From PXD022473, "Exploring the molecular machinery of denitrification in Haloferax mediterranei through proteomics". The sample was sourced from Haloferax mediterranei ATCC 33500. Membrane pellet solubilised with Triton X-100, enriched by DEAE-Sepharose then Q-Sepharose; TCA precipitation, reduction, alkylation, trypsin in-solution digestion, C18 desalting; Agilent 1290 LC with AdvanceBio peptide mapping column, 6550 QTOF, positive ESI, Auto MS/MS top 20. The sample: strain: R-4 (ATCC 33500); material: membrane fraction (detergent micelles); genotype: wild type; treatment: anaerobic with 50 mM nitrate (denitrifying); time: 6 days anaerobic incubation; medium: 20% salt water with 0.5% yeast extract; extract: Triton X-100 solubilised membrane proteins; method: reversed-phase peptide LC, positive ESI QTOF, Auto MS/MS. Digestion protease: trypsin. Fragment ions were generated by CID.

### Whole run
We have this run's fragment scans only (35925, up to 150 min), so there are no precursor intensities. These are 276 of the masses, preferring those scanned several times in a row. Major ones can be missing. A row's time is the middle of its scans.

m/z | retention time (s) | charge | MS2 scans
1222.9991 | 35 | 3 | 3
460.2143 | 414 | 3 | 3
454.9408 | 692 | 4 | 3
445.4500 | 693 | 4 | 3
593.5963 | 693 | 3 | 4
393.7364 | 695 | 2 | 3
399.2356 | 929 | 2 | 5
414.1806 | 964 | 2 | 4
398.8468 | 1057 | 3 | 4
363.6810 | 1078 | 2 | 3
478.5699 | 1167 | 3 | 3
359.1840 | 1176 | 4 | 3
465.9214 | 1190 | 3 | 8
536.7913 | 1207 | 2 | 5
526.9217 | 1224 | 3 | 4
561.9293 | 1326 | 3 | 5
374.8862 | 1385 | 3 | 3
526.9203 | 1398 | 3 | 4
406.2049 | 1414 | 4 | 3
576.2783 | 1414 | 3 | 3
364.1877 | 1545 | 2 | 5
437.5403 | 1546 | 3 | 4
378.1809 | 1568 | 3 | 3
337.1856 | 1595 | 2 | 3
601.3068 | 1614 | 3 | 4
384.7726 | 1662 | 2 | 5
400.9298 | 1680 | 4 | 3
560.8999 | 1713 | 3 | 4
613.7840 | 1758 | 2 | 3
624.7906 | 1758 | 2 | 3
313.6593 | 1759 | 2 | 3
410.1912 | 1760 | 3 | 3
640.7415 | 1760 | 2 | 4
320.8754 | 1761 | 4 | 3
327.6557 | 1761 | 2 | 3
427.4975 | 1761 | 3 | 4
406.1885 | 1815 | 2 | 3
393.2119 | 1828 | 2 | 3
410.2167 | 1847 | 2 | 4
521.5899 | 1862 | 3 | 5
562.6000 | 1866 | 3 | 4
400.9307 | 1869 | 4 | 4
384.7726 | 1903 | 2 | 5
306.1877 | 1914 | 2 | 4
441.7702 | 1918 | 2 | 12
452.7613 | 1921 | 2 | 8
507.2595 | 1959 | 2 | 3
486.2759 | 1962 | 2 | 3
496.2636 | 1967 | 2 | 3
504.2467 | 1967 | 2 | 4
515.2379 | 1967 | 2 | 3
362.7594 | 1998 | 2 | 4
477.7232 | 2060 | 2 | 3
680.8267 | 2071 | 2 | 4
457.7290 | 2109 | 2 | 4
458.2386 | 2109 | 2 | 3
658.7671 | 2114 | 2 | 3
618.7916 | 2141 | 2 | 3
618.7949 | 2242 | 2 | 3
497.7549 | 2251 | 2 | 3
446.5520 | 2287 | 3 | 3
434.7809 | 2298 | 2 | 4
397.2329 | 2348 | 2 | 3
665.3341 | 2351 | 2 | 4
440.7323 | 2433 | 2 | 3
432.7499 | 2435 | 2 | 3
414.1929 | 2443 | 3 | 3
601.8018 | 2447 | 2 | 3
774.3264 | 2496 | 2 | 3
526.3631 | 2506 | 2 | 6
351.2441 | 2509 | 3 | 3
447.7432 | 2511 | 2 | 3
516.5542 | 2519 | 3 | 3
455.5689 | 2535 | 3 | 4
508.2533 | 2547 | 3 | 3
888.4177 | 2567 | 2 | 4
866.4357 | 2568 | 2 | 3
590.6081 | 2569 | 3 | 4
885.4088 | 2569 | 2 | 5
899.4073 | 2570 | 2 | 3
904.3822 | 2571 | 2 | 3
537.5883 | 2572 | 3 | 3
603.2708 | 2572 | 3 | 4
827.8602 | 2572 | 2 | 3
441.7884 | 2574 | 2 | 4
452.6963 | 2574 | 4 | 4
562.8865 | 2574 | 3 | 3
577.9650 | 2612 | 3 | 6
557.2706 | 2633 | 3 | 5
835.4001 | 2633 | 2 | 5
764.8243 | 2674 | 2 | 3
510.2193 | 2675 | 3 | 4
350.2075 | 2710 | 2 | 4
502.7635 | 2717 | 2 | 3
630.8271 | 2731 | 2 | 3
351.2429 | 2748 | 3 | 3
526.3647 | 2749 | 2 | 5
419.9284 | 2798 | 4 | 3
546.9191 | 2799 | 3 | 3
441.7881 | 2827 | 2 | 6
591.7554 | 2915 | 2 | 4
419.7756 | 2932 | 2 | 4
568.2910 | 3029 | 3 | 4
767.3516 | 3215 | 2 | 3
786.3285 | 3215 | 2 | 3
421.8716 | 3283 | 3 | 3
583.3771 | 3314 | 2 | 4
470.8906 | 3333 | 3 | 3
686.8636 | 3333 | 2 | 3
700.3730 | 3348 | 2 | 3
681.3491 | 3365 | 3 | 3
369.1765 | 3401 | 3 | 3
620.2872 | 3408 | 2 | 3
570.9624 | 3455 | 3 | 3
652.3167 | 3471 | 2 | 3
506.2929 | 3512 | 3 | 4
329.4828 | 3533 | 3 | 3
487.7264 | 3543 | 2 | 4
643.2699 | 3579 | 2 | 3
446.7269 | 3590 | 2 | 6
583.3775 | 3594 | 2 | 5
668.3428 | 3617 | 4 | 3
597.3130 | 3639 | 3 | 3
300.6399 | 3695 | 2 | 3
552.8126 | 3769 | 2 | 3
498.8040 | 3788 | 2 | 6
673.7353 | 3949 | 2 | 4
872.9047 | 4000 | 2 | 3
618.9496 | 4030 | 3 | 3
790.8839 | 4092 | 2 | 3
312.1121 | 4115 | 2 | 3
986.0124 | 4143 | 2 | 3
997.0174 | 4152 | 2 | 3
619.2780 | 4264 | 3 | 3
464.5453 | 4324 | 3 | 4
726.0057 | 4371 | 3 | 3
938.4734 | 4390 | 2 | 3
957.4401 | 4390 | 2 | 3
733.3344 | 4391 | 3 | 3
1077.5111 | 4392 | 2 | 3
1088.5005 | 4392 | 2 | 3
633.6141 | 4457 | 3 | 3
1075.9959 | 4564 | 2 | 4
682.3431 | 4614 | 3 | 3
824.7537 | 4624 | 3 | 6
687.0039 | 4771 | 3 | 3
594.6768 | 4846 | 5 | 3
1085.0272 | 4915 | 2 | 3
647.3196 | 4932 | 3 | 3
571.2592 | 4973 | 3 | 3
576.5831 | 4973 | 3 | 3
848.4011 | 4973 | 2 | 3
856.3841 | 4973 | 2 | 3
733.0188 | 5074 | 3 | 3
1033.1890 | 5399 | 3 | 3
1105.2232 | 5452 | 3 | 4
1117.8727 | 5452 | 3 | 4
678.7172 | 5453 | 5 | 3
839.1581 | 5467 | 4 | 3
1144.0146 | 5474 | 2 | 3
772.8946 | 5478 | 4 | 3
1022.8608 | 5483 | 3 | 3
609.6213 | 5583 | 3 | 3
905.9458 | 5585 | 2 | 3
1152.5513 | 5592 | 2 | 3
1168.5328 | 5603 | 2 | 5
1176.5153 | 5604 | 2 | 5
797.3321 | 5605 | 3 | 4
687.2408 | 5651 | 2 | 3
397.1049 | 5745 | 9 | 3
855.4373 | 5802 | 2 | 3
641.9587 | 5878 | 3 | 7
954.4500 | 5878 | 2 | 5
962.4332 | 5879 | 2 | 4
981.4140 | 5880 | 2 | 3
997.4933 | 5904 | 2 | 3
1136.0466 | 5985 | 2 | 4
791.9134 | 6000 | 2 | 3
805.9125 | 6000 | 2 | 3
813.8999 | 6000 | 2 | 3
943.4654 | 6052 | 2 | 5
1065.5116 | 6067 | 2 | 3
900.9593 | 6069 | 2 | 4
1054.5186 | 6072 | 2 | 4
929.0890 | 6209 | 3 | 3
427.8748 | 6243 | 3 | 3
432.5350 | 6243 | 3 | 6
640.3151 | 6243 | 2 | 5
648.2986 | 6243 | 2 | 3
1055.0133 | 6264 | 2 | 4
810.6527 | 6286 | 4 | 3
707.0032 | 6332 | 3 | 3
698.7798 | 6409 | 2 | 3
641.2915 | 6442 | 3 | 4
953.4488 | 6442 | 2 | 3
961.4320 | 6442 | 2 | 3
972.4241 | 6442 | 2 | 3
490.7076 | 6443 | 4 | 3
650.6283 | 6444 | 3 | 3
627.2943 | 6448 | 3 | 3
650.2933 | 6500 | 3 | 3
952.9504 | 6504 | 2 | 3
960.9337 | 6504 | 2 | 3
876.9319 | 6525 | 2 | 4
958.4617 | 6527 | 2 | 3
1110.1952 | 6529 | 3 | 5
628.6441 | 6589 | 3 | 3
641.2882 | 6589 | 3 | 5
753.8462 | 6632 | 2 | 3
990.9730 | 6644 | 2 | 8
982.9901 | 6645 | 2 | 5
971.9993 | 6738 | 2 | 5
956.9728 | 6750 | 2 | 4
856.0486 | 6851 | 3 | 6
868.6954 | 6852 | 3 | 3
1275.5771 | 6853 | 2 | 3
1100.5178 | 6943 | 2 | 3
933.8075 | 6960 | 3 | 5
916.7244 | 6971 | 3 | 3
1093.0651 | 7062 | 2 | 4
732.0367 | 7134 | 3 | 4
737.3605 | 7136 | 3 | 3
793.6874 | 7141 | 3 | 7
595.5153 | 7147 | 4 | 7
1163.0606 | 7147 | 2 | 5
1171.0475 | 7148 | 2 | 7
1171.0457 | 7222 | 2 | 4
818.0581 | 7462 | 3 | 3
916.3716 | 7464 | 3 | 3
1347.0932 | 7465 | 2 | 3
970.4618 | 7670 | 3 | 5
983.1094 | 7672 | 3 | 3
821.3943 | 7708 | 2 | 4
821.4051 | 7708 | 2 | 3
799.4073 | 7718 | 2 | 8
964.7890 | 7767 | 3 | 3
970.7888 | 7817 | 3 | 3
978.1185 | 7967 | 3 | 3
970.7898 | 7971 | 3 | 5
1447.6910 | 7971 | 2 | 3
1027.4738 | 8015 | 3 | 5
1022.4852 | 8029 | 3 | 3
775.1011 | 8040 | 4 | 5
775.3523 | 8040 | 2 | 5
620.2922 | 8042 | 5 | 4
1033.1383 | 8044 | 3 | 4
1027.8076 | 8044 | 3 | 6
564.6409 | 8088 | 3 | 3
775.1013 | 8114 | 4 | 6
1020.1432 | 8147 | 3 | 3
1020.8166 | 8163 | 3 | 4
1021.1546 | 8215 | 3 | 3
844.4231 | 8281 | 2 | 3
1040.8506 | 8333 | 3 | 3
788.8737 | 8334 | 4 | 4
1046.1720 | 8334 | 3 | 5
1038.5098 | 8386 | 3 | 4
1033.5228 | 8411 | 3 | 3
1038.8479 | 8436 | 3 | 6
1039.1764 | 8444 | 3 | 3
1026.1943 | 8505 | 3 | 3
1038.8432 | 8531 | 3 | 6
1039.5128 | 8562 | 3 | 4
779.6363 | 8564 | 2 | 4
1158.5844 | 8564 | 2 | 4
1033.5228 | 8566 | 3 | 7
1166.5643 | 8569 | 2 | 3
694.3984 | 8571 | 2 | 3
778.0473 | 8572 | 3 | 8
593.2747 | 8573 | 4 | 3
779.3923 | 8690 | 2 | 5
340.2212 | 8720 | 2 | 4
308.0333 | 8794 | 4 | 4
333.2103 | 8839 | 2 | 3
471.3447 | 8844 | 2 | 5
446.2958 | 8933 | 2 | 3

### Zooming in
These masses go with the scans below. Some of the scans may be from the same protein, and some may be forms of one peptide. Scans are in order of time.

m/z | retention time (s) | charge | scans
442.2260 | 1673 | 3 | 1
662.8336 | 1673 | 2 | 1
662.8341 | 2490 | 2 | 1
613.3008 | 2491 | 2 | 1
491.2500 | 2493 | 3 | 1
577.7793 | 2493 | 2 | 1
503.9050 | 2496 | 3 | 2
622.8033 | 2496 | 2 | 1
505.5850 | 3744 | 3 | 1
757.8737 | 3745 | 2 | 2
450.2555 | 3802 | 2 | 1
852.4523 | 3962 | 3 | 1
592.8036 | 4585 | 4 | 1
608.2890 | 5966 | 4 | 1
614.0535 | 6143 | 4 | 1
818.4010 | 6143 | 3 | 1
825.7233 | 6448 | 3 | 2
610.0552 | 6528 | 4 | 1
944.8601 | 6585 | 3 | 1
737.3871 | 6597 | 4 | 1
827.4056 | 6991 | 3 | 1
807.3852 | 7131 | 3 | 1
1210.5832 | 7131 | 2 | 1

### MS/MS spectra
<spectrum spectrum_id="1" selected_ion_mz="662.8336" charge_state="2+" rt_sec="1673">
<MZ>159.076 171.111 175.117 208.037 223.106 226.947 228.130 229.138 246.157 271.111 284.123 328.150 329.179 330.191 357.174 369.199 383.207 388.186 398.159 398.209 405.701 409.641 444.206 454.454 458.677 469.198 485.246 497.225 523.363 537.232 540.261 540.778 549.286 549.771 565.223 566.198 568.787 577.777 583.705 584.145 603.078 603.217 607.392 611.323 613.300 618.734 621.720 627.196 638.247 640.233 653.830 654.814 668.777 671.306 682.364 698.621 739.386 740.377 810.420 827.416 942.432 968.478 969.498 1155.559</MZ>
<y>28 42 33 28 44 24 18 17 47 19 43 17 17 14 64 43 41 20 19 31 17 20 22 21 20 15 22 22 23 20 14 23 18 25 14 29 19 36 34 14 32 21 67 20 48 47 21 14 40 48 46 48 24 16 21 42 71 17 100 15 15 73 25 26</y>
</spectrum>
Assigned peaks:
m/z 175.12: y1 +R
m/z 246.16: y2 +A
m/z 383.21: y3 +H
m/z 611.32: y5 +LD
m/z 682.36: y6 +A
m/z 739.39: y7 +G
m/z 810.42: y8 +A
m/z 968.48: y10 +SA
m/z 577.78: y12(2+) +GE
m/z 613.30: y13(2+) +A
m/z 171.11: b2 +VA
m/z 228.13: b3 +G
m/z 357.17: b4 +E
m/z 444.21: b5 +S
m/z 827.42: b10
m/z 942.43: b11 +D
m/z 540.26: b12(2+) +H
m/z 568.79: y12-H2O(2+)
m/z 497.23: b6-H2O
m/z 329.18: a4
m/z 653.83: p-H2O(2+)
Ranking:
1) VAGESAAGALDHAR (secure, 99%)
Source protein: proline dehydrogenase (yusM, I3R1E5)

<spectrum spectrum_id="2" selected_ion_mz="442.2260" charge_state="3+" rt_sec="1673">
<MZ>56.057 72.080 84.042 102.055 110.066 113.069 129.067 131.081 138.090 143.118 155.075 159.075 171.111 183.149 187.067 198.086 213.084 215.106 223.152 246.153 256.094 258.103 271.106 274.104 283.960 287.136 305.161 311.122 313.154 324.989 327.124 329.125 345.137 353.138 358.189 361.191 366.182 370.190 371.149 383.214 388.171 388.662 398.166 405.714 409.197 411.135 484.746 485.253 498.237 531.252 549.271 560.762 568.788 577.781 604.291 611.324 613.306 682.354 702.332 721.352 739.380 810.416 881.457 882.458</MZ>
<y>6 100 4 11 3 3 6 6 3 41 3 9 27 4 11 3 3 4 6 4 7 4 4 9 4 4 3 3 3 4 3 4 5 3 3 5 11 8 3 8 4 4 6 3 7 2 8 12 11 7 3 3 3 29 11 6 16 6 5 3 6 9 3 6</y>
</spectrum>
The same neutral mass as scan 1, in a different charge state and at about the same time. Shared peaks include that scan's y2, y3, y5, y6, y7, y8, y12(2+) and y13(2+).
Assigned peaks:
m/z 246.15: y2 +AR
m/z 383.21: y3 +H
m/z 498.24: y4 +D
m/z 611.32: y5 +L
m/z 682.35: y6 +A
m/z 739.38: y7 +G
m/z 370.19: y7(2+)
m/z 810.42: y8 +A
m/z 405.71: y8(2+)
m/z 881.46: y9 +A
m/z 484.75: y10(2+) +S
m/z 549.27: y11(2+) +E
m/z 577.78: y12(2+) +G
m/z 613.31: y13(2+) +A
m/z 409.20: y13(3+)
m/z 171.11: b2 +VA
m/z 366.18: y3-NH3
m/z 361.19: y7-H2O(2+)
m/z 604.29: y13-H2O(2+)
m/z 531.25: b12-H2O(2+)
m/z 143.12: a2
m/z 129.07: int AG
m/z 131.08: int SA-CO
m/z 159.08: int SA
m/z 256.09: int GES-H2O
m/z 274.10: int GES
m/z 287.14: int SAAG
m/z 345.14: int AGES
m/z 72.08: immonium V
m/z 102.06: immonium E
Ranking:
1) VAGESAAGALDHAR (secure, 99%)
Source protein: proline dehydrogenase (yusM, I3R1E5)

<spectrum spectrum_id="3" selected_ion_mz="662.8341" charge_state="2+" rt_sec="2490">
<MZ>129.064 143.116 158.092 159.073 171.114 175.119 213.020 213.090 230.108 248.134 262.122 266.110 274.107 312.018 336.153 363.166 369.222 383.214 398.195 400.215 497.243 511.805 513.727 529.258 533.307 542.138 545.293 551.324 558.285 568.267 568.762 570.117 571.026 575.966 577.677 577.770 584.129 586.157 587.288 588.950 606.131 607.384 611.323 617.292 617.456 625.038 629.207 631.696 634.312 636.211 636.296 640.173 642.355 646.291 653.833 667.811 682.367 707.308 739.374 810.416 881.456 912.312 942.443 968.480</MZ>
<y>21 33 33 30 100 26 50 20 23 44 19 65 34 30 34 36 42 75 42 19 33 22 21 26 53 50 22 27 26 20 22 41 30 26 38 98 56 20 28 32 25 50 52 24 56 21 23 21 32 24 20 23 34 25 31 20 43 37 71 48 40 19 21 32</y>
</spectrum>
The same precursor as scan 1, but 14 min later. Recurring here: scan 1's y1, y3, y5, y6, y7, y8, y10 and y12(2+).
Assigned peaks:
m/z 175.12: y1 +R
m/z 383.21: y3 +HA
m/z 611.32: y5 +LD
m/z 682.37: y6 +A
m/z 739.37: y7 +G
m/z 810.42: y8 +A
m/z 881.46: y9 +A
m/z 968.48: y10 +S
m/z 577.77: y12(2+) +GE
m/z 171.11: b2 +VA
m/z 942.44: b11
m/z 158.09: y1-NH3
m/z 568.76: y12-H2O(2+)
m/z 497.24: b6-H2O
m/z 568.27: b7-H2O
m/z 143.12: a2
m/z 653.83: p-H2O(2+)
Ranking:
1) VAGESAAGALDHAR (secure, 99%)
Source protein: proline dehydrogenase (yusM, I3R1E5)

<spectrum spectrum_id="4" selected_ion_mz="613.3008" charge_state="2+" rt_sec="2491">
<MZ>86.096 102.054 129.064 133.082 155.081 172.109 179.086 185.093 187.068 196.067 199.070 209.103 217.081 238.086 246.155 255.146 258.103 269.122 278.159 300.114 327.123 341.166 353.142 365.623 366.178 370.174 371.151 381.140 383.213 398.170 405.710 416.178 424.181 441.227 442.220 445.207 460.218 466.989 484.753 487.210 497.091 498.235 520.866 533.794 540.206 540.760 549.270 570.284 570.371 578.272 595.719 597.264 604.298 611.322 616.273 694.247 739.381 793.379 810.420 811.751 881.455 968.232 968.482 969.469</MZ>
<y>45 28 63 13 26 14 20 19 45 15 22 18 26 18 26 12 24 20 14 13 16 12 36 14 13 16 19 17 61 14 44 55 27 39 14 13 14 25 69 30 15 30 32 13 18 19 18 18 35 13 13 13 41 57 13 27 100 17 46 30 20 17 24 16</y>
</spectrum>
Against scan 1, the neutral mass is about 99.07 Da lighter. The peaks in common include that scan's y2, y3, y5, y7, y8 and y10. Moved by the same mass: that scan's b3 to 129.06 (b2 here), b4 to 258.10 (b3 here).
Assigned peaks:
m/z 246.16: y2 +AR
m/z 383.21: y3 +H
m/z 498.24: y4 +D
m/z 611.32: y5 +L
m/z 739.38: y7 +GA
m/z 810.42: y8 +A
m/z 405.71: y8(2+)
m/z 881.46: y9 +A
m/z 441.23: y9(2+)
m/z 968.48: y10 +S
m/z 484.75: y10(2+)
m/z 549.27: y11(2+) +E
m/z 129.06: b2 +AG
m/z 258.10: b3 +E
m/z 416.18: b5 +SA
m/z 487.21: b6 +A
m/z 793.38: y8-NH3
m/z 540.76: y11-NH3(2+)
m/z 327.12: b4-H2O
m/z 398.17: b5-H2O
m/z 597.26: b8-H2O
m/z 604.30: p-H2O(2+)
m/z 199.07: int ES-H2O
m/z 209.10: int HA
m/z 217.08: int ES
m/z 366.18: int LDH
m/z 86.10: immonium L/I
m/z 102.05: immonium E
Ranking:
1) AGESAAGALDHAR (secure, 99%)
Source protein: proline dehydrogenase (yusM, I3R1E5)

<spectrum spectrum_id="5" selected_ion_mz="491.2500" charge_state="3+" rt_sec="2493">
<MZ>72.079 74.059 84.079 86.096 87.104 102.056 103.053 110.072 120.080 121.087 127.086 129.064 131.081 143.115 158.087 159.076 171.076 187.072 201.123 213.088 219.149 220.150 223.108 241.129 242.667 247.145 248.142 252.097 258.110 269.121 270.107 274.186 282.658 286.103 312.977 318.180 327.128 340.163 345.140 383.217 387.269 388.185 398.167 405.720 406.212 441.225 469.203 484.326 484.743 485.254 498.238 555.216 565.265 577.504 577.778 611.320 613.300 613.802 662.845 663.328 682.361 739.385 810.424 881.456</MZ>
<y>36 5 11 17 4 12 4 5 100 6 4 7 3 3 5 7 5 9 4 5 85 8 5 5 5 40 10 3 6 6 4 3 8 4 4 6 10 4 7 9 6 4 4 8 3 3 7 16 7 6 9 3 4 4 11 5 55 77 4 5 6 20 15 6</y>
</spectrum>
Relative to scan 2, this peptide measures about 147.07 Da heavier. Shared peaks include scan 2's y6, y7, y8, y8(2+), y9, y10(2+), y12(2+) and y13(2+). Moved by the same mass: scan 2's b2 to 318.18 (b3 here).
Assigned peaks:
m/z 383.22: y3 +HAR
m/z 498.24: y4 +D
m/z 611.32: y5 +L
m/z 682.36: y6 +A
m/z 739.39: y7 +G
m/z 810.42: y8 +A
m/z 405.72: y8(2+)
m/z 881.46: y9 +A
m/z 441.23: y9(2+)
m/z 484.74: y10(2+) +S
m/z 577.78: y12(2+) +GE
m/z 613.30: y13(2+) +A
m/z 662.85: y14(2+) +V
m/z 247.15: b2 +FV
m/z 318.18: b3 +A
m/z 613.80: b13(2+)
m/z 219.15: a2
m/z 131.08: int SA-CO
m/z 159.08: int SA
m/z 187.07: int GE
m/z 258.11: int AGE
m/z 345.14: int AGES
m/z 72.08: immonium V
m/z 86.10: immonium L/I
m/z 102.06: immonium E
m/z 110.07: immonium H
m/z 120.08: immonium F
Ranking:
1) FVAGESAAGALDHAR (secure, 99%)
Source protein: proline dehydrogenase (yusM, I3R1E5)

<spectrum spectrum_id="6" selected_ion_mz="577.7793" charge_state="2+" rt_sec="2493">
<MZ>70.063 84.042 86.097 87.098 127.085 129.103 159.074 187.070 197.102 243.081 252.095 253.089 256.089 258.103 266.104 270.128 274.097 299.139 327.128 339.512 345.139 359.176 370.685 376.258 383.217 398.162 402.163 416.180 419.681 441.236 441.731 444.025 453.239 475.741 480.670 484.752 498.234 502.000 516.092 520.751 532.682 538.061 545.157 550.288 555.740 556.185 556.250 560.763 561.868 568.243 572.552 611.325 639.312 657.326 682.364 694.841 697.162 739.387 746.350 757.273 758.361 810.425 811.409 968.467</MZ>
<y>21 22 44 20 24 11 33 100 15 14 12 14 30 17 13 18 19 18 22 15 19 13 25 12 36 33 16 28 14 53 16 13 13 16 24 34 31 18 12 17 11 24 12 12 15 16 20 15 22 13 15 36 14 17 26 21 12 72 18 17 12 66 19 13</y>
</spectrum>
Compared with scan 4, this peptide measures about 71.04 Da lighter. The peaks in common include scan 4's y3, y4, y5, y7, y8, y9(2+) and y10(2+). Shifted by that mass: scan 4's b5 to 345.14 (b4 here).
Assigned peaks:
m/z 383.22: y3 +HAR
m/z 498.23: y4 +D
m/z 611.33: y5 +L
m/z 682.36: y6 +A
m/z 739.39: y7 +G
m/z 810.43: y8 +A
m/z 441.24: y9(2+) +A
m/z 484.75: y10(2+) +S
m/z 187.07: b2 +GE
m/z 345.14: b4 +SA
m/z 416.18: b5 +A
m/z 657.33: b8 +GAL
m/z 475.74: y10-H2O(2+)
m/z 256.09: b3-H2O
m/z 327.13: b4-H2O
m/z 398.16: b5-H2O
m/z 639.31: b8-H2O
m/z 159.07: a2
m/z 86.10: immonium L/I
Ranking:
1) GESAAGALDHAR (secure, 99%)
Source protein: proline dehydrogenase (yusM, I3R1E5)

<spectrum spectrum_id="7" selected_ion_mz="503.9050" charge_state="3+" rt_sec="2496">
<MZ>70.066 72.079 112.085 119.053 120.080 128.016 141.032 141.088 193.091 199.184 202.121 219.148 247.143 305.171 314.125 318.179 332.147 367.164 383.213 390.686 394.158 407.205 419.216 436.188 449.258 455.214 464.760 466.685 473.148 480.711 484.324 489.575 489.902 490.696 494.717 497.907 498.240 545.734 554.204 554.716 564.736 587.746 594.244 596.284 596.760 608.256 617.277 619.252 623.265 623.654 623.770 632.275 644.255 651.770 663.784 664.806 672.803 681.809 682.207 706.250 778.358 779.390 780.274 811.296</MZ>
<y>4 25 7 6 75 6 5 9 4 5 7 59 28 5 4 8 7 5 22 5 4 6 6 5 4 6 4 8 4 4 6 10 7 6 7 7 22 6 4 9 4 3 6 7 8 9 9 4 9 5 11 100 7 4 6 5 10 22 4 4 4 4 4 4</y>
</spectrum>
Assigned peaks:
m/z 383.21: y3 +HAR
m/z 498.24: y4 +D
m/z 596.76: y12(2+)
m/z 632.28: y13(2+) +A
m/z 681.81: y14(2+) +V
m/z 247.14: b2 +FV
m/z 318.18: b3 +A
m/z 587.75: y12-H2O(2+)
m/z 623.27: y13-H2O(2+)
m/z 672.80: y14-H2O(2+)
m/z 623.77: b13-H2O(2+)
m/z 219.15: a2
m/z 72.08: immonium V
m/z 112.09: immonium R-NH3
m/z 120.08: immonium F
Ranking:
1) FVAGESAAGALDHAR plus a potassium ion in place of a proton (+37.956 Da), site not determined (outside chance, 35%)
2) something unlisted (favoured, 65%)
Source protein: proline dehydrogenase (yusM, I3R1E5), if the peptide is right

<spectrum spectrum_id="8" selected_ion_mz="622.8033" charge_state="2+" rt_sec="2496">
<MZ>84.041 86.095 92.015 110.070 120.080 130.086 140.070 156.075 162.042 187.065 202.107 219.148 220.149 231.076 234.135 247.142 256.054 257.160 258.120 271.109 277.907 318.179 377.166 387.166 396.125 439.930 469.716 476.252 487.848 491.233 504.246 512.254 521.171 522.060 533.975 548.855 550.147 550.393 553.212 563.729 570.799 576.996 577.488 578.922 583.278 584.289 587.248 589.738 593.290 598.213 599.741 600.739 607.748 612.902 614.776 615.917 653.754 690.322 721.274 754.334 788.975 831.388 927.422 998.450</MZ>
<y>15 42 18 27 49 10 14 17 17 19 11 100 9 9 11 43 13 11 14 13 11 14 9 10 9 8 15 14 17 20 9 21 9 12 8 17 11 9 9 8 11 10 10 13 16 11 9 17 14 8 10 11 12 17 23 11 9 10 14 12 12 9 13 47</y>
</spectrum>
Compared with scan 5, this peptide measures about 227.14 Da lighter. Shared peaks include that scan's b2 and b3. Shifted by that mass: that scan's y3 to 156.08 (y1 here), y4 to 271.11 (y2 here), y7 to 512.25 (y5 here), y8 to 583.28 (y6 here).
Assigned peaks:
m/z 156.08: y1 +H
m/z 271.11: y2 +D
m/z 512.25: y5 +GAL
m/z 583.28: y6 +A
m/z 927.42: y10
m/z 998.45: y11 +A
m/z 247.14: b2 +FV
m/z 318.18: b3 +A
m/z 504.25: b5 +GE
m/z 219.15: a2
m/z 476.25: a5
m/z 86.10: immonium L/I
m/z 110.07: immonium H
m/z 120.08: immonium F
m/z 220.15: a2 13C
Ranking:
1) FVAGESAAGALDH (secure, 99%)
Source protein: proline dehydrogenase (yusM, I3R1E5)

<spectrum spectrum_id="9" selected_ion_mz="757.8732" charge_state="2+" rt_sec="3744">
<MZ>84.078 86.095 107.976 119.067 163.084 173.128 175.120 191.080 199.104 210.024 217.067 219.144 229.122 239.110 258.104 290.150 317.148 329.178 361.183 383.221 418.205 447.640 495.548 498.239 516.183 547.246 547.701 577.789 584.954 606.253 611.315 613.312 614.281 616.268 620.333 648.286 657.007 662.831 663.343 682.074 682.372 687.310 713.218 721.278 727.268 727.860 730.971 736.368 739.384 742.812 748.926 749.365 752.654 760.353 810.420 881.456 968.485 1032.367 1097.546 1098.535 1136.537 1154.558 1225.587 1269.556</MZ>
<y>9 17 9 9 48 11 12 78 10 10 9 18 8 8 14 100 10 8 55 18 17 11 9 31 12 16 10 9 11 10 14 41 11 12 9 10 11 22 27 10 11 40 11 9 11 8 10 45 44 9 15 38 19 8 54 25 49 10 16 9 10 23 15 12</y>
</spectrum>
Against scan 5, the neutral mass is about 43.00 Da heavier. The peaks in common include scan 5's y5, y6, y7, y8, y9, y12(2+), y13(2+) and y14(2+). Moved by the same mass: scan 5's b2 to 290.15, b3 to 361.18.
Assigned peaks:
m/z 175.12: y1 +R
m/z 383.22: y3 +HA
m/z 498.24: y4 +D
m/z 611.32: y5 +L
m/z 682.37: y6 +A
m/z 739.38: y7 +G
m/z 810.42: y8 +A
m/z 881.46: y9 +A
m/z 968.49: y10 +S
m/z 1097.55: y11 +E
m/z 1154.56: y12 +G
m/z 577.79: y12(2+)
m/z 1225.59: y13 +A
m/z 613.31: y13(2+)
m/z 662.83: y14(2+) +V
m/z 191.08: b1 +(carb)-F
m/z 290.15: b2 +V
m/z 361.18: b3 +A
m/z 418.21: b4 +G
m/z 547.25: b5 +E
m/z 1136.54: y12-H2O
m/z 616.27: b6-H2O
m/z 687.31: b7-H2O
m/z 163.08: a1
m/z 749.37: p-NH3(2+)
m/z 86.10: immonium L/I
Ranking:
1) (carb)-FVAGESAAGALDHAR (probable, 90%)
Source protein: proline dehydrogenase (yusM, I3R1E5)

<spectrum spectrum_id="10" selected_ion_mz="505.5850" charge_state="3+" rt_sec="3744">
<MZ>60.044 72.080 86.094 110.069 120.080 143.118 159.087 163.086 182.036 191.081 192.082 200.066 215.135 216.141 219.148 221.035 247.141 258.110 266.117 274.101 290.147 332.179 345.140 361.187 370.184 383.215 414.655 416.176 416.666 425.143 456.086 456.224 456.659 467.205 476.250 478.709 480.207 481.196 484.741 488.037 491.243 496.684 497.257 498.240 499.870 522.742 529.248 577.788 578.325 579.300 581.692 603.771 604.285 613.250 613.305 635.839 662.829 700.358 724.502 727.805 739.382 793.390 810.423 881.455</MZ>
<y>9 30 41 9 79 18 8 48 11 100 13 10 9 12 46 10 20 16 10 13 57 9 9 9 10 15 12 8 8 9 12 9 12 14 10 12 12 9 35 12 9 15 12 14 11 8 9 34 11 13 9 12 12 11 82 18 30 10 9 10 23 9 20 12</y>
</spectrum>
Same neutral mass as scan 9, at another charge and at about the same time. Shared peaks include scan 9's y3, y4, y7, y8, y9, y12(2+), y13(2+) and y14(2+).
Assigned peaks:
m/z 383.22: y3 +HAR
m/z 498.24: y4 +D
m/z 739.38: y7 +GAL
m/z 810.42: y8 +A
m/z 881.46: y9 +A
m/z 484.74: y10(2+) +S
m/z 577.79: y12(2+) +GE
m/z 613.31: y13(2+) +A
m/z 662.83: y14(2+) +V
m/z 191.08: b1 +(carb)-F
m/z 290.15: b2 +V
m/z 361.19: b3 +A
m/z 793.39: y8-NH3
m/z 604.29: y13-H2O(2+)
m/z 529.25: b5-H2O
m/z 163.09: a1
m/z 258.11: int AGE
m/z 274.10: int GES
m/z 345.14: int AGES
m/z 60.04: immonium S
m/z 72.08: immonium V
m/z 86.09: immonium L/I
m/z 110.07: immonium H
m/z 120.08: immonium F
Ranking:
1) (carb)-FVAGESAAGALDHAR (probable, 85%)
2) something unlisted (outside chance, 15%)
Source protein: proline dehydrogenase (yusM, I3R1E5)

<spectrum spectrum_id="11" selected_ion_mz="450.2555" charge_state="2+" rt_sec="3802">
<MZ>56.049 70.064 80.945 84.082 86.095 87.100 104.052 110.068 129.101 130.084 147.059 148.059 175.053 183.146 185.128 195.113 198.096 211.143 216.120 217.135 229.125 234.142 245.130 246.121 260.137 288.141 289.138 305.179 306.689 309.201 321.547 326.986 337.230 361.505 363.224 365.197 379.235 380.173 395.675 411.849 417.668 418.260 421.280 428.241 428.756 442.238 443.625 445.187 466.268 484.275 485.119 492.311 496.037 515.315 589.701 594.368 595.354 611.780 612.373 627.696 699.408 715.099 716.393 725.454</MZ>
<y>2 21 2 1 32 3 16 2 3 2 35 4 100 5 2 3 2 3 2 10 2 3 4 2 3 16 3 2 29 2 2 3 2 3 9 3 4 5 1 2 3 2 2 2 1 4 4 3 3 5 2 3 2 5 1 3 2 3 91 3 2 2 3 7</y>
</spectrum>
Assigned peaks:
m/z 234.14: y2 +SK
m/z 305.18: y3 +A
m/z 418.26: y4 +I
m/z 515.32: y5 +P
m/z 612.37: y6 +P
m/z 306.69: y6(2+)
m/z 725.45: y7 +I
m/z 363.22: y7(2+)
m/z 175.05: b1 +(carb)-M
m/z 288.14: b2 +I
m/z 129.10: y1-H2O
m/z 130.08: y1-NH3
m/z 594.37: y6-H2O
m/z 595.35: y6-NH3
m/z 147.06: a1
m/z 260.14: a2
m/z 183.15: int IP-CO
m/z 185.13: int IA
m/z 195.11: int PP
m/z 211.14: int IP
m/z 379.24: int PPIA
m/z 421.28: int IPPI
m/z 70.06: immonium P
m/z 84.08: immonium K-NH3
m/z 86.10: immonium L/I
m/z 104.05: immonium M
m/z 87.10: immonium L/I 13C
Ranking:
1) (carb)-MIPPIASK (probable, 90%)
Source protein: proline dehydrogenase (yusM, I3R1E5)

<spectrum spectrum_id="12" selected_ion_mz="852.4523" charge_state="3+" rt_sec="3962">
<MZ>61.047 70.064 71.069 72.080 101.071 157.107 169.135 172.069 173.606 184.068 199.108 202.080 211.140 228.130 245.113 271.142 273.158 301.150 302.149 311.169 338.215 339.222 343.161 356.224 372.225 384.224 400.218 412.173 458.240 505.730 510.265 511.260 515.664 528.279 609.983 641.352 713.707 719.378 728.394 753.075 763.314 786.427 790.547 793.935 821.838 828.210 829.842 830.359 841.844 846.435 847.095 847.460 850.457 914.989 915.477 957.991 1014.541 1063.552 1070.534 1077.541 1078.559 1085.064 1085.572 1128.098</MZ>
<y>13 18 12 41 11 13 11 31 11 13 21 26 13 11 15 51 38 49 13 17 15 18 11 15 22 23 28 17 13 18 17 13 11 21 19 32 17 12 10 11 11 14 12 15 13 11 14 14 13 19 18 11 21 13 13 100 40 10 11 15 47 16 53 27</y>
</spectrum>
Assigned peaks:
m/z 850.46: y15(2+)
m/z 957.99: y17(2+) +SQ
m/z 1014.54: y18(2+) +I
m/z 1078.56: y19(2+) +Q
m/z 1128.10: y20(2+) +V
m/z 202.08: b3 +GSG
m/z 301.15: b4 +V
m/z 400.22: b5 +V
m/z 528.28: b6 +Q
m/z 641.35: b7 +I
m/z 728.39: b8 +S
m/z 157.11: y1-H2O
m/z 510.27: b6-H2O
m/z 511.26: b6-NH3
m/z 372.23: a5
m/z 846.44: p-H2O(3+)
m/z 384.22: int GVVQ
m/z 70.06: immonium P
m/z 72.08: immonium V
m/z 101.07: immonium Q
Ranking:
1) GSGVVQISQNSTSPELTSRPELLR (probable, 90%)
Source protein: ABC transporter substrate-binding protein (livK, I3R3V5)

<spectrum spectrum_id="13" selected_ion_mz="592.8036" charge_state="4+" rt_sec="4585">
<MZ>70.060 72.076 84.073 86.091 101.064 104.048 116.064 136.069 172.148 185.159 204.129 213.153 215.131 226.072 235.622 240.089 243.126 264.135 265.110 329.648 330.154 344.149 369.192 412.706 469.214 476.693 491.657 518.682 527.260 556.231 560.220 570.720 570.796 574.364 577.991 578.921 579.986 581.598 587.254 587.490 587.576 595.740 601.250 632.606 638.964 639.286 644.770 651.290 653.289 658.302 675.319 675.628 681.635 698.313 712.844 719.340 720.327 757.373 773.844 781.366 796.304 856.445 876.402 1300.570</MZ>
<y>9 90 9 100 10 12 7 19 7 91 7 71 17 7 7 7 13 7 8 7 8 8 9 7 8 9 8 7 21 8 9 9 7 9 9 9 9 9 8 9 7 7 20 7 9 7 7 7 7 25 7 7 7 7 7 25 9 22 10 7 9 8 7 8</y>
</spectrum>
Assigned peaks:
m/z 369.19: y3 +HGR
m/z 235.62: y4(2+) +T
m/z 527.26: y5 +G
m/z 264.14: y5(2+)
m/z 658.30: y6 +M
m/z 757.37: y7 +V
m/z 856.45: y8 +V
m/z 681.64: y18(3+)
m/z 719.34: y19(3+) +L
m/z 698.31: b12-H2O(2+)
Ranking:
1) VILEYADEHDIDVVVMGTHGR (probable, 90%)
Source protein: Universal stress protein (usp26, I3R3K0)

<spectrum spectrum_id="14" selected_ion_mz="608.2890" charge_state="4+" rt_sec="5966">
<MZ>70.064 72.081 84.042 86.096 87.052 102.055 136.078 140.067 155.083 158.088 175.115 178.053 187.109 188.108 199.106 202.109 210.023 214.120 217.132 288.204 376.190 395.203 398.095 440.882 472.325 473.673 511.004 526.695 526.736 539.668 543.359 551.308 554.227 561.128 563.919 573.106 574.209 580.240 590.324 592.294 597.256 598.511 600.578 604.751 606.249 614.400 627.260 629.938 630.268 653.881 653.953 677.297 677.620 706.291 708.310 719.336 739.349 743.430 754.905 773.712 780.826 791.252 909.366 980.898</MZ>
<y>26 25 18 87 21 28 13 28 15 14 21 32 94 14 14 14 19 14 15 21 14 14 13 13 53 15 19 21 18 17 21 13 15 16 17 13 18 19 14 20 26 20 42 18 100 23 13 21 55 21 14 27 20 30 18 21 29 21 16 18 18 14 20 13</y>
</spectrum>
Assigned peaks:
m/z 288.20: y2 +LR
m/z 472.33: y4 +AI
m/z 543.36: y5 +A
m/z 614.40: y6 +A
m/z 743.43: y7 +E
m/z 754.91: y13(2+)
m/z 739.35: y19(3+)
m/z 706.29: b12(2+)
m/z 187.11: a2
m/z 214.12: int AAA
m/z 376.19: int EVF
m/z 70.06: immonium P
m/z 72.08: immonium V
m/z 86.10: immonium L/I
m/z 102.06: immonium E
Ranking:
1) DVTRPEGEEVFNFEEAAAILR + a calcium ion in place of two protons (+37.947 Da) (site open) (uncertain, 40%)
2) something unlisted (uncertain, 60%)
Source protein: ABC transporter substrate-binding protein (livK, I3R3V5), if the peptide is right

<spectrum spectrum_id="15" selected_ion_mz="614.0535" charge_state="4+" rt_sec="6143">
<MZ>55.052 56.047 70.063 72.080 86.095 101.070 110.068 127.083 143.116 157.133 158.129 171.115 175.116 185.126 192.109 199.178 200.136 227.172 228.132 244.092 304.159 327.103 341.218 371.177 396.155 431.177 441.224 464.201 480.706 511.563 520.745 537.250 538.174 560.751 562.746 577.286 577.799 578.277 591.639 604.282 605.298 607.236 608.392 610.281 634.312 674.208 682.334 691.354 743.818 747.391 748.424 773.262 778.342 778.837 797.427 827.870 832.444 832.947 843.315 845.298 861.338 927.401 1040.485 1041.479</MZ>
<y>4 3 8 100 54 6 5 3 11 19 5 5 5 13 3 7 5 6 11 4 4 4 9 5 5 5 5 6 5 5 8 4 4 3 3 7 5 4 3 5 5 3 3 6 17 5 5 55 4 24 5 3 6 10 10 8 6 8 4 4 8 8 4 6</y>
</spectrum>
Assigned peaks:
m/z 175.12: y1 +R
m/z 304.16: y2 +E
m/z 441.22: y3 +H
m/z 604.28: y4 +Y
m/z 371.18: y5(2+) +H
m/z 927.40: y7 +GE
m/z 464.20: y7(2+)
m/z 1040.49: y8 +L
m/z 520.75: y8(2+)
m/z 577.29: y9(2+) +L
m/z 634.31: y10(2+) +N
m/z 747.39: y12(2+) +IL
m/z 832.44: y14(2+) +AV
m/z 861.34: b8
m/z 682.33: y11-NH3(2+)
m/z 674.21: b6-NH3
m/z 773.26: b7-NH3
m/z 843.32: b8-H2O
m/z 101.07: a1
m/z 199.18: int IL-CO
m/z 200.14: int LN-CO
m/z 227.17: int IL
m/z 228.13: int LN
m/z 244.09: int NE
m/z 341.22: int ILN
m/z 72.08: immonium V
m/z 86.10: immonium L/I
m/z 110.07: immonium H
m/z 832.95: y14(2+) 13C
Ranking:
1) QM(ox)NEDGVAVILNLLGEHYHER (secure, 99%)
Source protein: proline dehydrogenase (yusM, I3R1E5)

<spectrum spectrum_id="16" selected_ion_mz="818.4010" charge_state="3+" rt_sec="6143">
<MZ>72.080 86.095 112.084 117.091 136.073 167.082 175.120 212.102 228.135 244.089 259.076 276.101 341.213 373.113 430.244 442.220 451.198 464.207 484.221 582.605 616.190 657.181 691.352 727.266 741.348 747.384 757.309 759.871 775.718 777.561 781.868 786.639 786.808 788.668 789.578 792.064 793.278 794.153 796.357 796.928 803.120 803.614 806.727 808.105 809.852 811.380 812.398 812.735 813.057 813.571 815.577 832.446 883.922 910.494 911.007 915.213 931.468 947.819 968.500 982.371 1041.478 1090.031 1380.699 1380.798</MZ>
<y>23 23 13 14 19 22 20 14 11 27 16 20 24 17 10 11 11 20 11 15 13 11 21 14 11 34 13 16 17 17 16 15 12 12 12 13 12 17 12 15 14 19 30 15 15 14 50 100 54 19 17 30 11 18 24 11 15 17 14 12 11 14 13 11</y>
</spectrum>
The same neutral mass as scan 15, in a different charge state and at about the same time. Shared peaks include that scan's y1, y7(2+), y12(2+) and y14(2+).
Assigned peaks:
m/z 175.12: y1 +R
m/z 741.35: y5
m/z 464.21: y7(2+) +GE
m/z 1380.70: y11
m/z 747.38: y12(2+) +I
m/z 796.93: y13(2+) +V
m/z 832.45: y14(2+) +A
m/z 910.49: y16(2+) +GV
m/z 775.72: y20(3+)
m/z 276.10: b2 +QM(ox)
m/z 212.10: b2-CH4SO
m/z 259.08: b2-NH3
m/z 373.11: b3-NH3
m/z 812.40: p-H2O(3+)
m/z 812.74: p-NH3(3+)
m/z 228.14: int GVA
m/z 72.08: immonium V
m/z 86.10: immonium L/I
m/z 136.07: immonium Y
Ranking:
1) QM(ox)NEDGVAVILNLLGEHYHER (probable, 90%)
Source protein: proline dehydrogenase (yusM, I3R1E5)

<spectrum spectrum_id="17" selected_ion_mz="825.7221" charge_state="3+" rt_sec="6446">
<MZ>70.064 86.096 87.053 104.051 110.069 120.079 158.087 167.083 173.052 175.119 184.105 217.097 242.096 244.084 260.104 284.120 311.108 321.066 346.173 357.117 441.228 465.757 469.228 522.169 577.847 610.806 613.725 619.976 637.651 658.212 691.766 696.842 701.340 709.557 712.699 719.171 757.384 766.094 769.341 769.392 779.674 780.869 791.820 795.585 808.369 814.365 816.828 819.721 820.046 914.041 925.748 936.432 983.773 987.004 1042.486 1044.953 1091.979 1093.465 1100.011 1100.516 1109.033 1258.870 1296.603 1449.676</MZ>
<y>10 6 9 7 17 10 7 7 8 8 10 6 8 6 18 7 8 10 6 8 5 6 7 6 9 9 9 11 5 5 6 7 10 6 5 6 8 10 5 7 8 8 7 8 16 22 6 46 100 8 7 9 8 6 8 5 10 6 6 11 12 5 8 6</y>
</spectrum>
Assigned peaks: no ion series assigned
Ranking: unassigned

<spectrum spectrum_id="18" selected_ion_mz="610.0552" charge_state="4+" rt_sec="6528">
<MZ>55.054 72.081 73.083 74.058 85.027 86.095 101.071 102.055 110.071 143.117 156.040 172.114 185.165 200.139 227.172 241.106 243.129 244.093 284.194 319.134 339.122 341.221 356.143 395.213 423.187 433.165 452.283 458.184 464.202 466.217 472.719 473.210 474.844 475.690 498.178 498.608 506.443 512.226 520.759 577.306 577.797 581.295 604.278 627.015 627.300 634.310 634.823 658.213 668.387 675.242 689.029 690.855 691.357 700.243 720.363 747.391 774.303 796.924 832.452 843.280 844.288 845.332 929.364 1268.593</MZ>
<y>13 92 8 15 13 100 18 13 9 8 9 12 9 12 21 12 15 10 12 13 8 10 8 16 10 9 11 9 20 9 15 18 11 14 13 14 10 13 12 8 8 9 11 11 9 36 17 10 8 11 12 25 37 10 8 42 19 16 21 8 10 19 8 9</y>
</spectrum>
Compared with scan 16, the neutral mass is about 15.99 Da lighter. Shared peaks include that scan's y7(2+), y12(2+), y13(2+) and y14(2+).
Assigned peaks:
m/z 604.28: y4
m/z 464.20: y7(2+) +GEH
m/z 520.76: y8(2+) +L
m/z 634.31: y10(2+) +NL
m/z 690.86: y11(2+) +L
m/z 747.39: y12(2+) +I
m/z 498.61: y12(3+)
m/z 796.92: y13(2+) +V
m/z 832.45: y14(2+) +A
m/z 675.24: b6
m/z 774.30: b7 +V
m/z 845.33: b8 +A
m/z 512.23: y8-NH3(2+)
m/z 356.14: b3-H2O
m/z 658.21: b6-NH3
m/z 101.07: a1
m/z 227.17: int IL
m/z 244.09: int NE
m/z 284.19: int AVI
m/z 72.08: immonium V
m/z 86.10: immonium L/I
m/z 102.06: immonium E
m/z 110.07: immonium H
m/z 73.08: immonium V 13C
m/z 691.36: y11(2+) 13C
Ranking:
1) QMNEDGVAVILNLLGEHYHER (probable, 90%)
Source protein: proline dehydrogenase (yusM, I3R1E5)

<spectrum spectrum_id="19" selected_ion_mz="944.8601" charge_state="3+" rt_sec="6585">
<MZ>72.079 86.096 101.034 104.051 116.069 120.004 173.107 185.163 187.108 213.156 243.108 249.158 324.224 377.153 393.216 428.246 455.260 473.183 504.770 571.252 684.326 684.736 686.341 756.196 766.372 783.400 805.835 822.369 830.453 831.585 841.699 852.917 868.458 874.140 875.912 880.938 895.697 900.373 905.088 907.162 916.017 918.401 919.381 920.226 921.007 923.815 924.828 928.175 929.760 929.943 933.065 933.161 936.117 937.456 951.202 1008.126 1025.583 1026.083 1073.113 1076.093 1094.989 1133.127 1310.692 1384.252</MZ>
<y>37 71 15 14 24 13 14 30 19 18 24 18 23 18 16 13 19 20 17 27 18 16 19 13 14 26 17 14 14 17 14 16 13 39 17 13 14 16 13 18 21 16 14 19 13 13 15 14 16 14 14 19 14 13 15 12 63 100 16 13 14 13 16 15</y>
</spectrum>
Assigned peaks:
m/z 686.34: y6
m/z 1025.58: y21(2+)
m/z 1310.69: y26(2+)
m/z 213.16: b2 +LV
m/z 455.26: b4 +NQ
m/z 684.33: b6 +ND
m/z 783.40: b7 +V
m/z 116.07: y2-NH3(2+)
m/z 766.37: b7-NH3
m/z 185.16: a2
m/z 324.22: int PLL
m/z 72.08: immonium V
m/z 86.10: immonium L/I
m/z 1026.08: y21(2+) 13C
Ranking:
1) LVNQNDVPLLIGSVGSGVSIAIHDSVTK (uncertain, 60%)
2) something unlisted (uncertain, 40%)
Source protein: ABC transporter substrate-binding protein (livK, I3R3V5), if the peptide is right

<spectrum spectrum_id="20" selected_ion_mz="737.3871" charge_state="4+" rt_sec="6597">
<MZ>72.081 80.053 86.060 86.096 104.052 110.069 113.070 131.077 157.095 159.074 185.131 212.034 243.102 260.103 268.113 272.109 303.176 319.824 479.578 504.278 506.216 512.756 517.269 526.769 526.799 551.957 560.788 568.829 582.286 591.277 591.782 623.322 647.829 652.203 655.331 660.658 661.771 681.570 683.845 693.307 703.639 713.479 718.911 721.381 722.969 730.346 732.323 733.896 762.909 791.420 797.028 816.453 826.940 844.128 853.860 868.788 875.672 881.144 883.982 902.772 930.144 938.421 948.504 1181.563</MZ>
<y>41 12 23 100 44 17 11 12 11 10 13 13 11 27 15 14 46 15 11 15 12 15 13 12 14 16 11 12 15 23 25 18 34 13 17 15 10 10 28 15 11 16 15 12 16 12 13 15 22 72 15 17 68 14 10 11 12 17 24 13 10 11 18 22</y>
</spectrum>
Assigned peaks:
m/z 303.18: y2 +QR
m/z 517.27: y4 +VD
m/z 816.45: y7 +LSV
m/z 526.80: y9(2+) +HV
m/z 762.91: y14(2+)
m/z 791.42: y15(2+) +G
m/z 826.94: y16(2+) +A
m/z 930.14: y26(3+)
m/z 159.07: b2 +GT
m/z 526.77: b10(2+)
m/z 1181.56: b11 +E
m/z 591.28: b11(2+)
m/z 647.83: b12(2+) +L
m/z 272.11: b3-H2O
m/z 582.29: b11-H2O(2+)
m/z 72.08: immonium V
m/z 86.10: immonium L/I
m/z 104.05: immonium M
m/z 110.07: immonium H
m/z 591.78: b11(2+) 13C
Ranking:
1) GTMQAIEHALELAGANSTVHVLSVVDQR (probable, 90%)
Source protein: Universal stress protein (usp26, I3R3K0)

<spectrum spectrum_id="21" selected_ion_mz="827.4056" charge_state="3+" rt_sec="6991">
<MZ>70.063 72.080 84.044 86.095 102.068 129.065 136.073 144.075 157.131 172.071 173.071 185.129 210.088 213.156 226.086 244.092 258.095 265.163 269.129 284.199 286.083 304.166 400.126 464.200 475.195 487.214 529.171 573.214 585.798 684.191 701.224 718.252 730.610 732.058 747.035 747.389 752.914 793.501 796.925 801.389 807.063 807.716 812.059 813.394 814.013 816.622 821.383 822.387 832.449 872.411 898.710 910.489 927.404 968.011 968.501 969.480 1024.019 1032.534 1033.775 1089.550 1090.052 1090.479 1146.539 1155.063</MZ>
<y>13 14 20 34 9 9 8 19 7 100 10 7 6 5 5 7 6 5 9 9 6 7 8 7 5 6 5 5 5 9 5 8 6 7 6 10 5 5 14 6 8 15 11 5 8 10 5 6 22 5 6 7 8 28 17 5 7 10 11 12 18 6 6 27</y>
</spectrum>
Relative to scan 18, the neutral mass is about 43.00 Da heavier. Recurring here: that scan's y7(2+), y12(2+), y13(2+) and y14(2+). Moved by the same mass: that scan's b6 to 718.25.
Assigned peaks:
m/z 304.17: y2 +ER
m/z 927.40: y7
m/z 464.20: y7(2+)
m/z 747.39: y12(2+)
m/z 796.93: y13(2+) +V
m/z 832.45: y14(2+) +A
m/z 910.49: y16(2+) +GV
m/z 968.01: y17(2+) +D
m/z 1032.53: y18(2+) +E
m/z 1089.55: y19(2+) +N
m/z 1155.06: y20(2+) +M
m/z 172.07: b1 +(carb)-Q
m/z 718.25: b6
m/z 1024.02: y18-NH3(2+)
m/z 1146.54: y20-NH3(2+)
m/z 286.08: b2-NH3
m/z 400.13: b3-NH3
m/z 529.17: b4-NH3
m/z 701.22: b6-NH3
m/z 144.08: a1
m/z 244.09: int NE
m/z 72.08: immonium V
m/z 84.04: immonium E-H2O
m/z 86.10: immonium L/I
m/z 1090.05: y19(2+) 13C
Ranking:
1) (carb)-QMNEDGVAVILNLLGEHYHER (favoured, 80%)
2) something unlisted (outside chance, 20%)
Source protein: proline dehydrogenase (yusM, I3R1E5), if the peptide is right

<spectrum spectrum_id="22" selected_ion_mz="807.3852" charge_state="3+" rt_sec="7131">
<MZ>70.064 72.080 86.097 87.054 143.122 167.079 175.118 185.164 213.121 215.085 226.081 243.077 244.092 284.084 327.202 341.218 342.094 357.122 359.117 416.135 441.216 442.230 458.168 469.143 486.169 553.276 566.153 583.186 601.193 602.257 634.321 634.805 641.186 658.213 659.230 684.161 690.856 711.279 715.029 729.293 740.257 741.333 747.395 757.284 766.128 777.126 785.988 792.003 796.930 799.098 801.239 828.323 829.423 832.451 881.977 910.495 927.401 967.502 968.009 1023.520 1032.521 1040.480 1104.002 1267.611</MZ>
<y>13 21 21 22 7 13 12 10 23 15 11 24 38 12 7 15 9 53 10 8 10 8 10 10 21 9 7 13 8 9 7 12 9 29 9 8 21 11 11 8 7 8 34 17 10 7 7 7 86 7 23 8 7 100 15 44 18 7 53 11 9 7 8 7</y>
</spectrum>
Relative to scan 18, this peptide measures about 17.06 Da lighter. Recurring here: that scan's y10(2+), y11(2+), y12(2+), y13(2+) and y14(2+).
Assigned peaks:
m/z 175.12: y1 +R
m/z 441.22: y3 +HE
m/z 741.33: y5 +HY
m/z 634.32: y10(2+)
m/z 690.86: y11(2+) +L
m/z 747.40: y12(2+) +I
m/z 796.93: y13(2+) +V
m/z 832.45: y14(2+) +A
m/z 881.98: y15(2+) +V
m/z 910.50: y16(2+) +G
m/z 968.01: y17(2+) +D
m/z 1032.52: y18(2+) +E
m/z 243.08: b2 +(pyro)-QM
m/z 357.12: b3 +N
m/z 486.17: b4 +E
m/z 601.19: b5 +D
m/z 658.21: b6 +G
m/z 757.28: b7 +V
m/z 828.32: b8 +A
m/z 927.40: b9 +V
m/z 1040.48: b10 +I
m/z 1267.61: b12 +LN
m/z 1023.52: y18-H2O(2+)
m/z 469.14: b4-NH3
m/z 583.19: b5-H2O
m/z 641.19: b6-NH3
m/z 740.26: b7-NH3
m/z 215.09: a2
m/z 458.17: a4
m/z 226.08: int NE-H2O
m/z 244.09: int NE
m/z 327.20: int GVAV
m/z 341.22: int ILN
m/z 72.08: immonium V
m/z 86.10: immonium L/I
m/z 87.05: immonium N
Ranking:
1) (pyro)-QMNEDGVAVILNLLGEHYHER (probable, 90%)
Source protein: proline dehydrogenase (yusM, I3R1E5)

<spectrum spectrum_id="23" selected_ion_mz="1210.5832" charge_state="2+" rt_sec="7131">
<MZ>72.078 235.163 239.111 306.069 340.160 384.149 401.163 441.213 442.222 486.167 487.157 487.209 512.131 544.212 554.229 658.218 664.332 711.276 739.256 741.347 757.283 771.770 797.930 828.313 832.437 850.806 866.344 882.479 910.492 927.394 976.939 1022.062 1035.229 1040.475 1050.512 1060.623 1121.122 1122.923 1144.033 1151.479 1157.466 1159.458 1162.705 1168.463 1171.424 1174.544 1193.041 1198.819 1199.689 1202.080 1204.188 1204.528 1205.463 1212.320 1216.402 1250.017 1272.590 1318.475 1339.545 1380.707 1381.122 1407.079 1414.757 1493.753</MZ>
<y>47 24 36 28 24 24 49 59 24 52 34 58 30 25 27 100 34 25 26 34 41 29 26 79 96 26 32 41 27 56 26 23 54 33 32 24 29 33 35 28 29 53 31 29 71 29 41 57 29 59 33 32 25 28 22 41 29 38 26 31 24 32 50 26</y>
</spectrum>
The same neutral mass as scan 22, in a different charge state and at about the same time. The peaks in common include that scan's b7, b8, b9, b10, y3, y5, y14(2+) and y16(2+).
Assigned peaks:
m/z 441.21: y3 +HER
m/z 741.35: y5 +HY
m/z 832.44: y14(2+)
m/z 910.49: y16(2+) +GV
m/z 486.17: b4
m/z 658.22: b6 +DG
m/z 757.28: b7 +V
m/z 828.31: b8 +A
m/z 927.39: b9 +V
m/z 1040.48: b10 +I
m/z 1380.71: b13 +LNL
m/z 1493.75: b14 +L
m/z 1050.51: b19-NH3(2+)
m/z 1202.08: p-NH3(2+)
m/z 72.08: immonium V
Ranking:
1) (pyro)-QMNEDGVAVILNLLGEHYHER (secure, 99%)
Source protein: proline dehydrogenase (yusM, I3R1E5)

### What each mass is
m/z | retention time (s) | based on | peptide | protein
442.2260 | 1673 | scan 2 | VAGESAAGALDHAR | yusM
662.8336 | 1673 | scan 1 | VAGESAAGALDHAR | yusM
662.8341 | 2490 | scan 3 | VAGESAAGALDHAR | yusM
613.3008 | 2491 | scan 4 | AGESAAGALDHAR | yusM
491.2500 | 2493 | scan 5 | FVAGESAAGALDHAR | yusM
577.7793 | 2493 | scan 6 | GESAAGALDHAR | yusM
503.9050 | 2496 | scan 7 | FVAGESAAGALDHAR and a potassium ion in place of a proton (+37.956 Da), position not fixed by the fragments (only a guess) | yusM, if the peptide is right
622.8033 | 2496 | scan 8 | FVAGESAAGALDH | yusM
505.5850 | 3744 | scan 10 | (carb)-FVAGESAAGALDHAR | yusM
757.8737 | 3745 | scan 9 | (carb)-FVAGESAAGALDHAR | yusM
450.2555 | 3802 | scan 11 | (carb)-MIPPIASK | yusM
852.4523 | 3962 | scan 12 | GSGVVQISQNSTSPELTSRPELLR | livK
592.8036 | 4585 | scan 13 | VILEYADEHDIDVVVMGTHGR | usp26
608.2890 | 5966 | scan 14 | DVTRPEGEEVFNFEEAAAILR with a calcium ion in place of two protons (+37.947 Da); the site is not settled (only a guess) | livK, if the peptide is right
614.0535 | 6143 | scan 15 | QM(ox)NEDGVAVILNLLGEHYHER | yusM
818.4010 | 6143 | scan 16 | QM(ox)NEDGVAVILNLLGEHYHER | yusM
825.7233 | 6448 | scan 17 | unknown | -
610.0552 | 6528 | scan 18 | QMNEDGVAVILNLLGEHYHER | yusM
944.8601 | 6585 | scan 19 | LVNQNDVPLLIGSVGSGVSIAIHDSVTK (uncertain) | livK, if the peptide is right
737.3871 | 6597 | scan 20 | GTMQAIEHALELAGANSTVHVLSVVDQR | usp26
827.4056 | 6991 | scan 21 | (carb)-QMNEDGVAVILNLLGEHYHER (uncertain) | yusM, if the peptide is right
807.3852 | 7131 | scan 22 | (pyro)-QMNEDGVAVILNLLGEHYHER | yusM
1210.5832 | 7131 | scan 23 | (pyro)-QMNEDGVAVILNLLGEHYHER | yusM

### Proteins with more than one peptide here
- Scans 1, 2, 3, 4, 5, 6, 8, 9, 10, 11, 15, 16, 18, 22 and 23: 7 peptides of proline dehydrogenase (yusM, I3R1E5). These scans cover residues 1-44 of its 279 residues. Scans 7 and 21 may belong here too.
- Scans 13 and 20: 2 peptides of Universal stress protein (usp26, I3R3K0). These scans cover residues 14-41 and 91-111 of its 142 residues.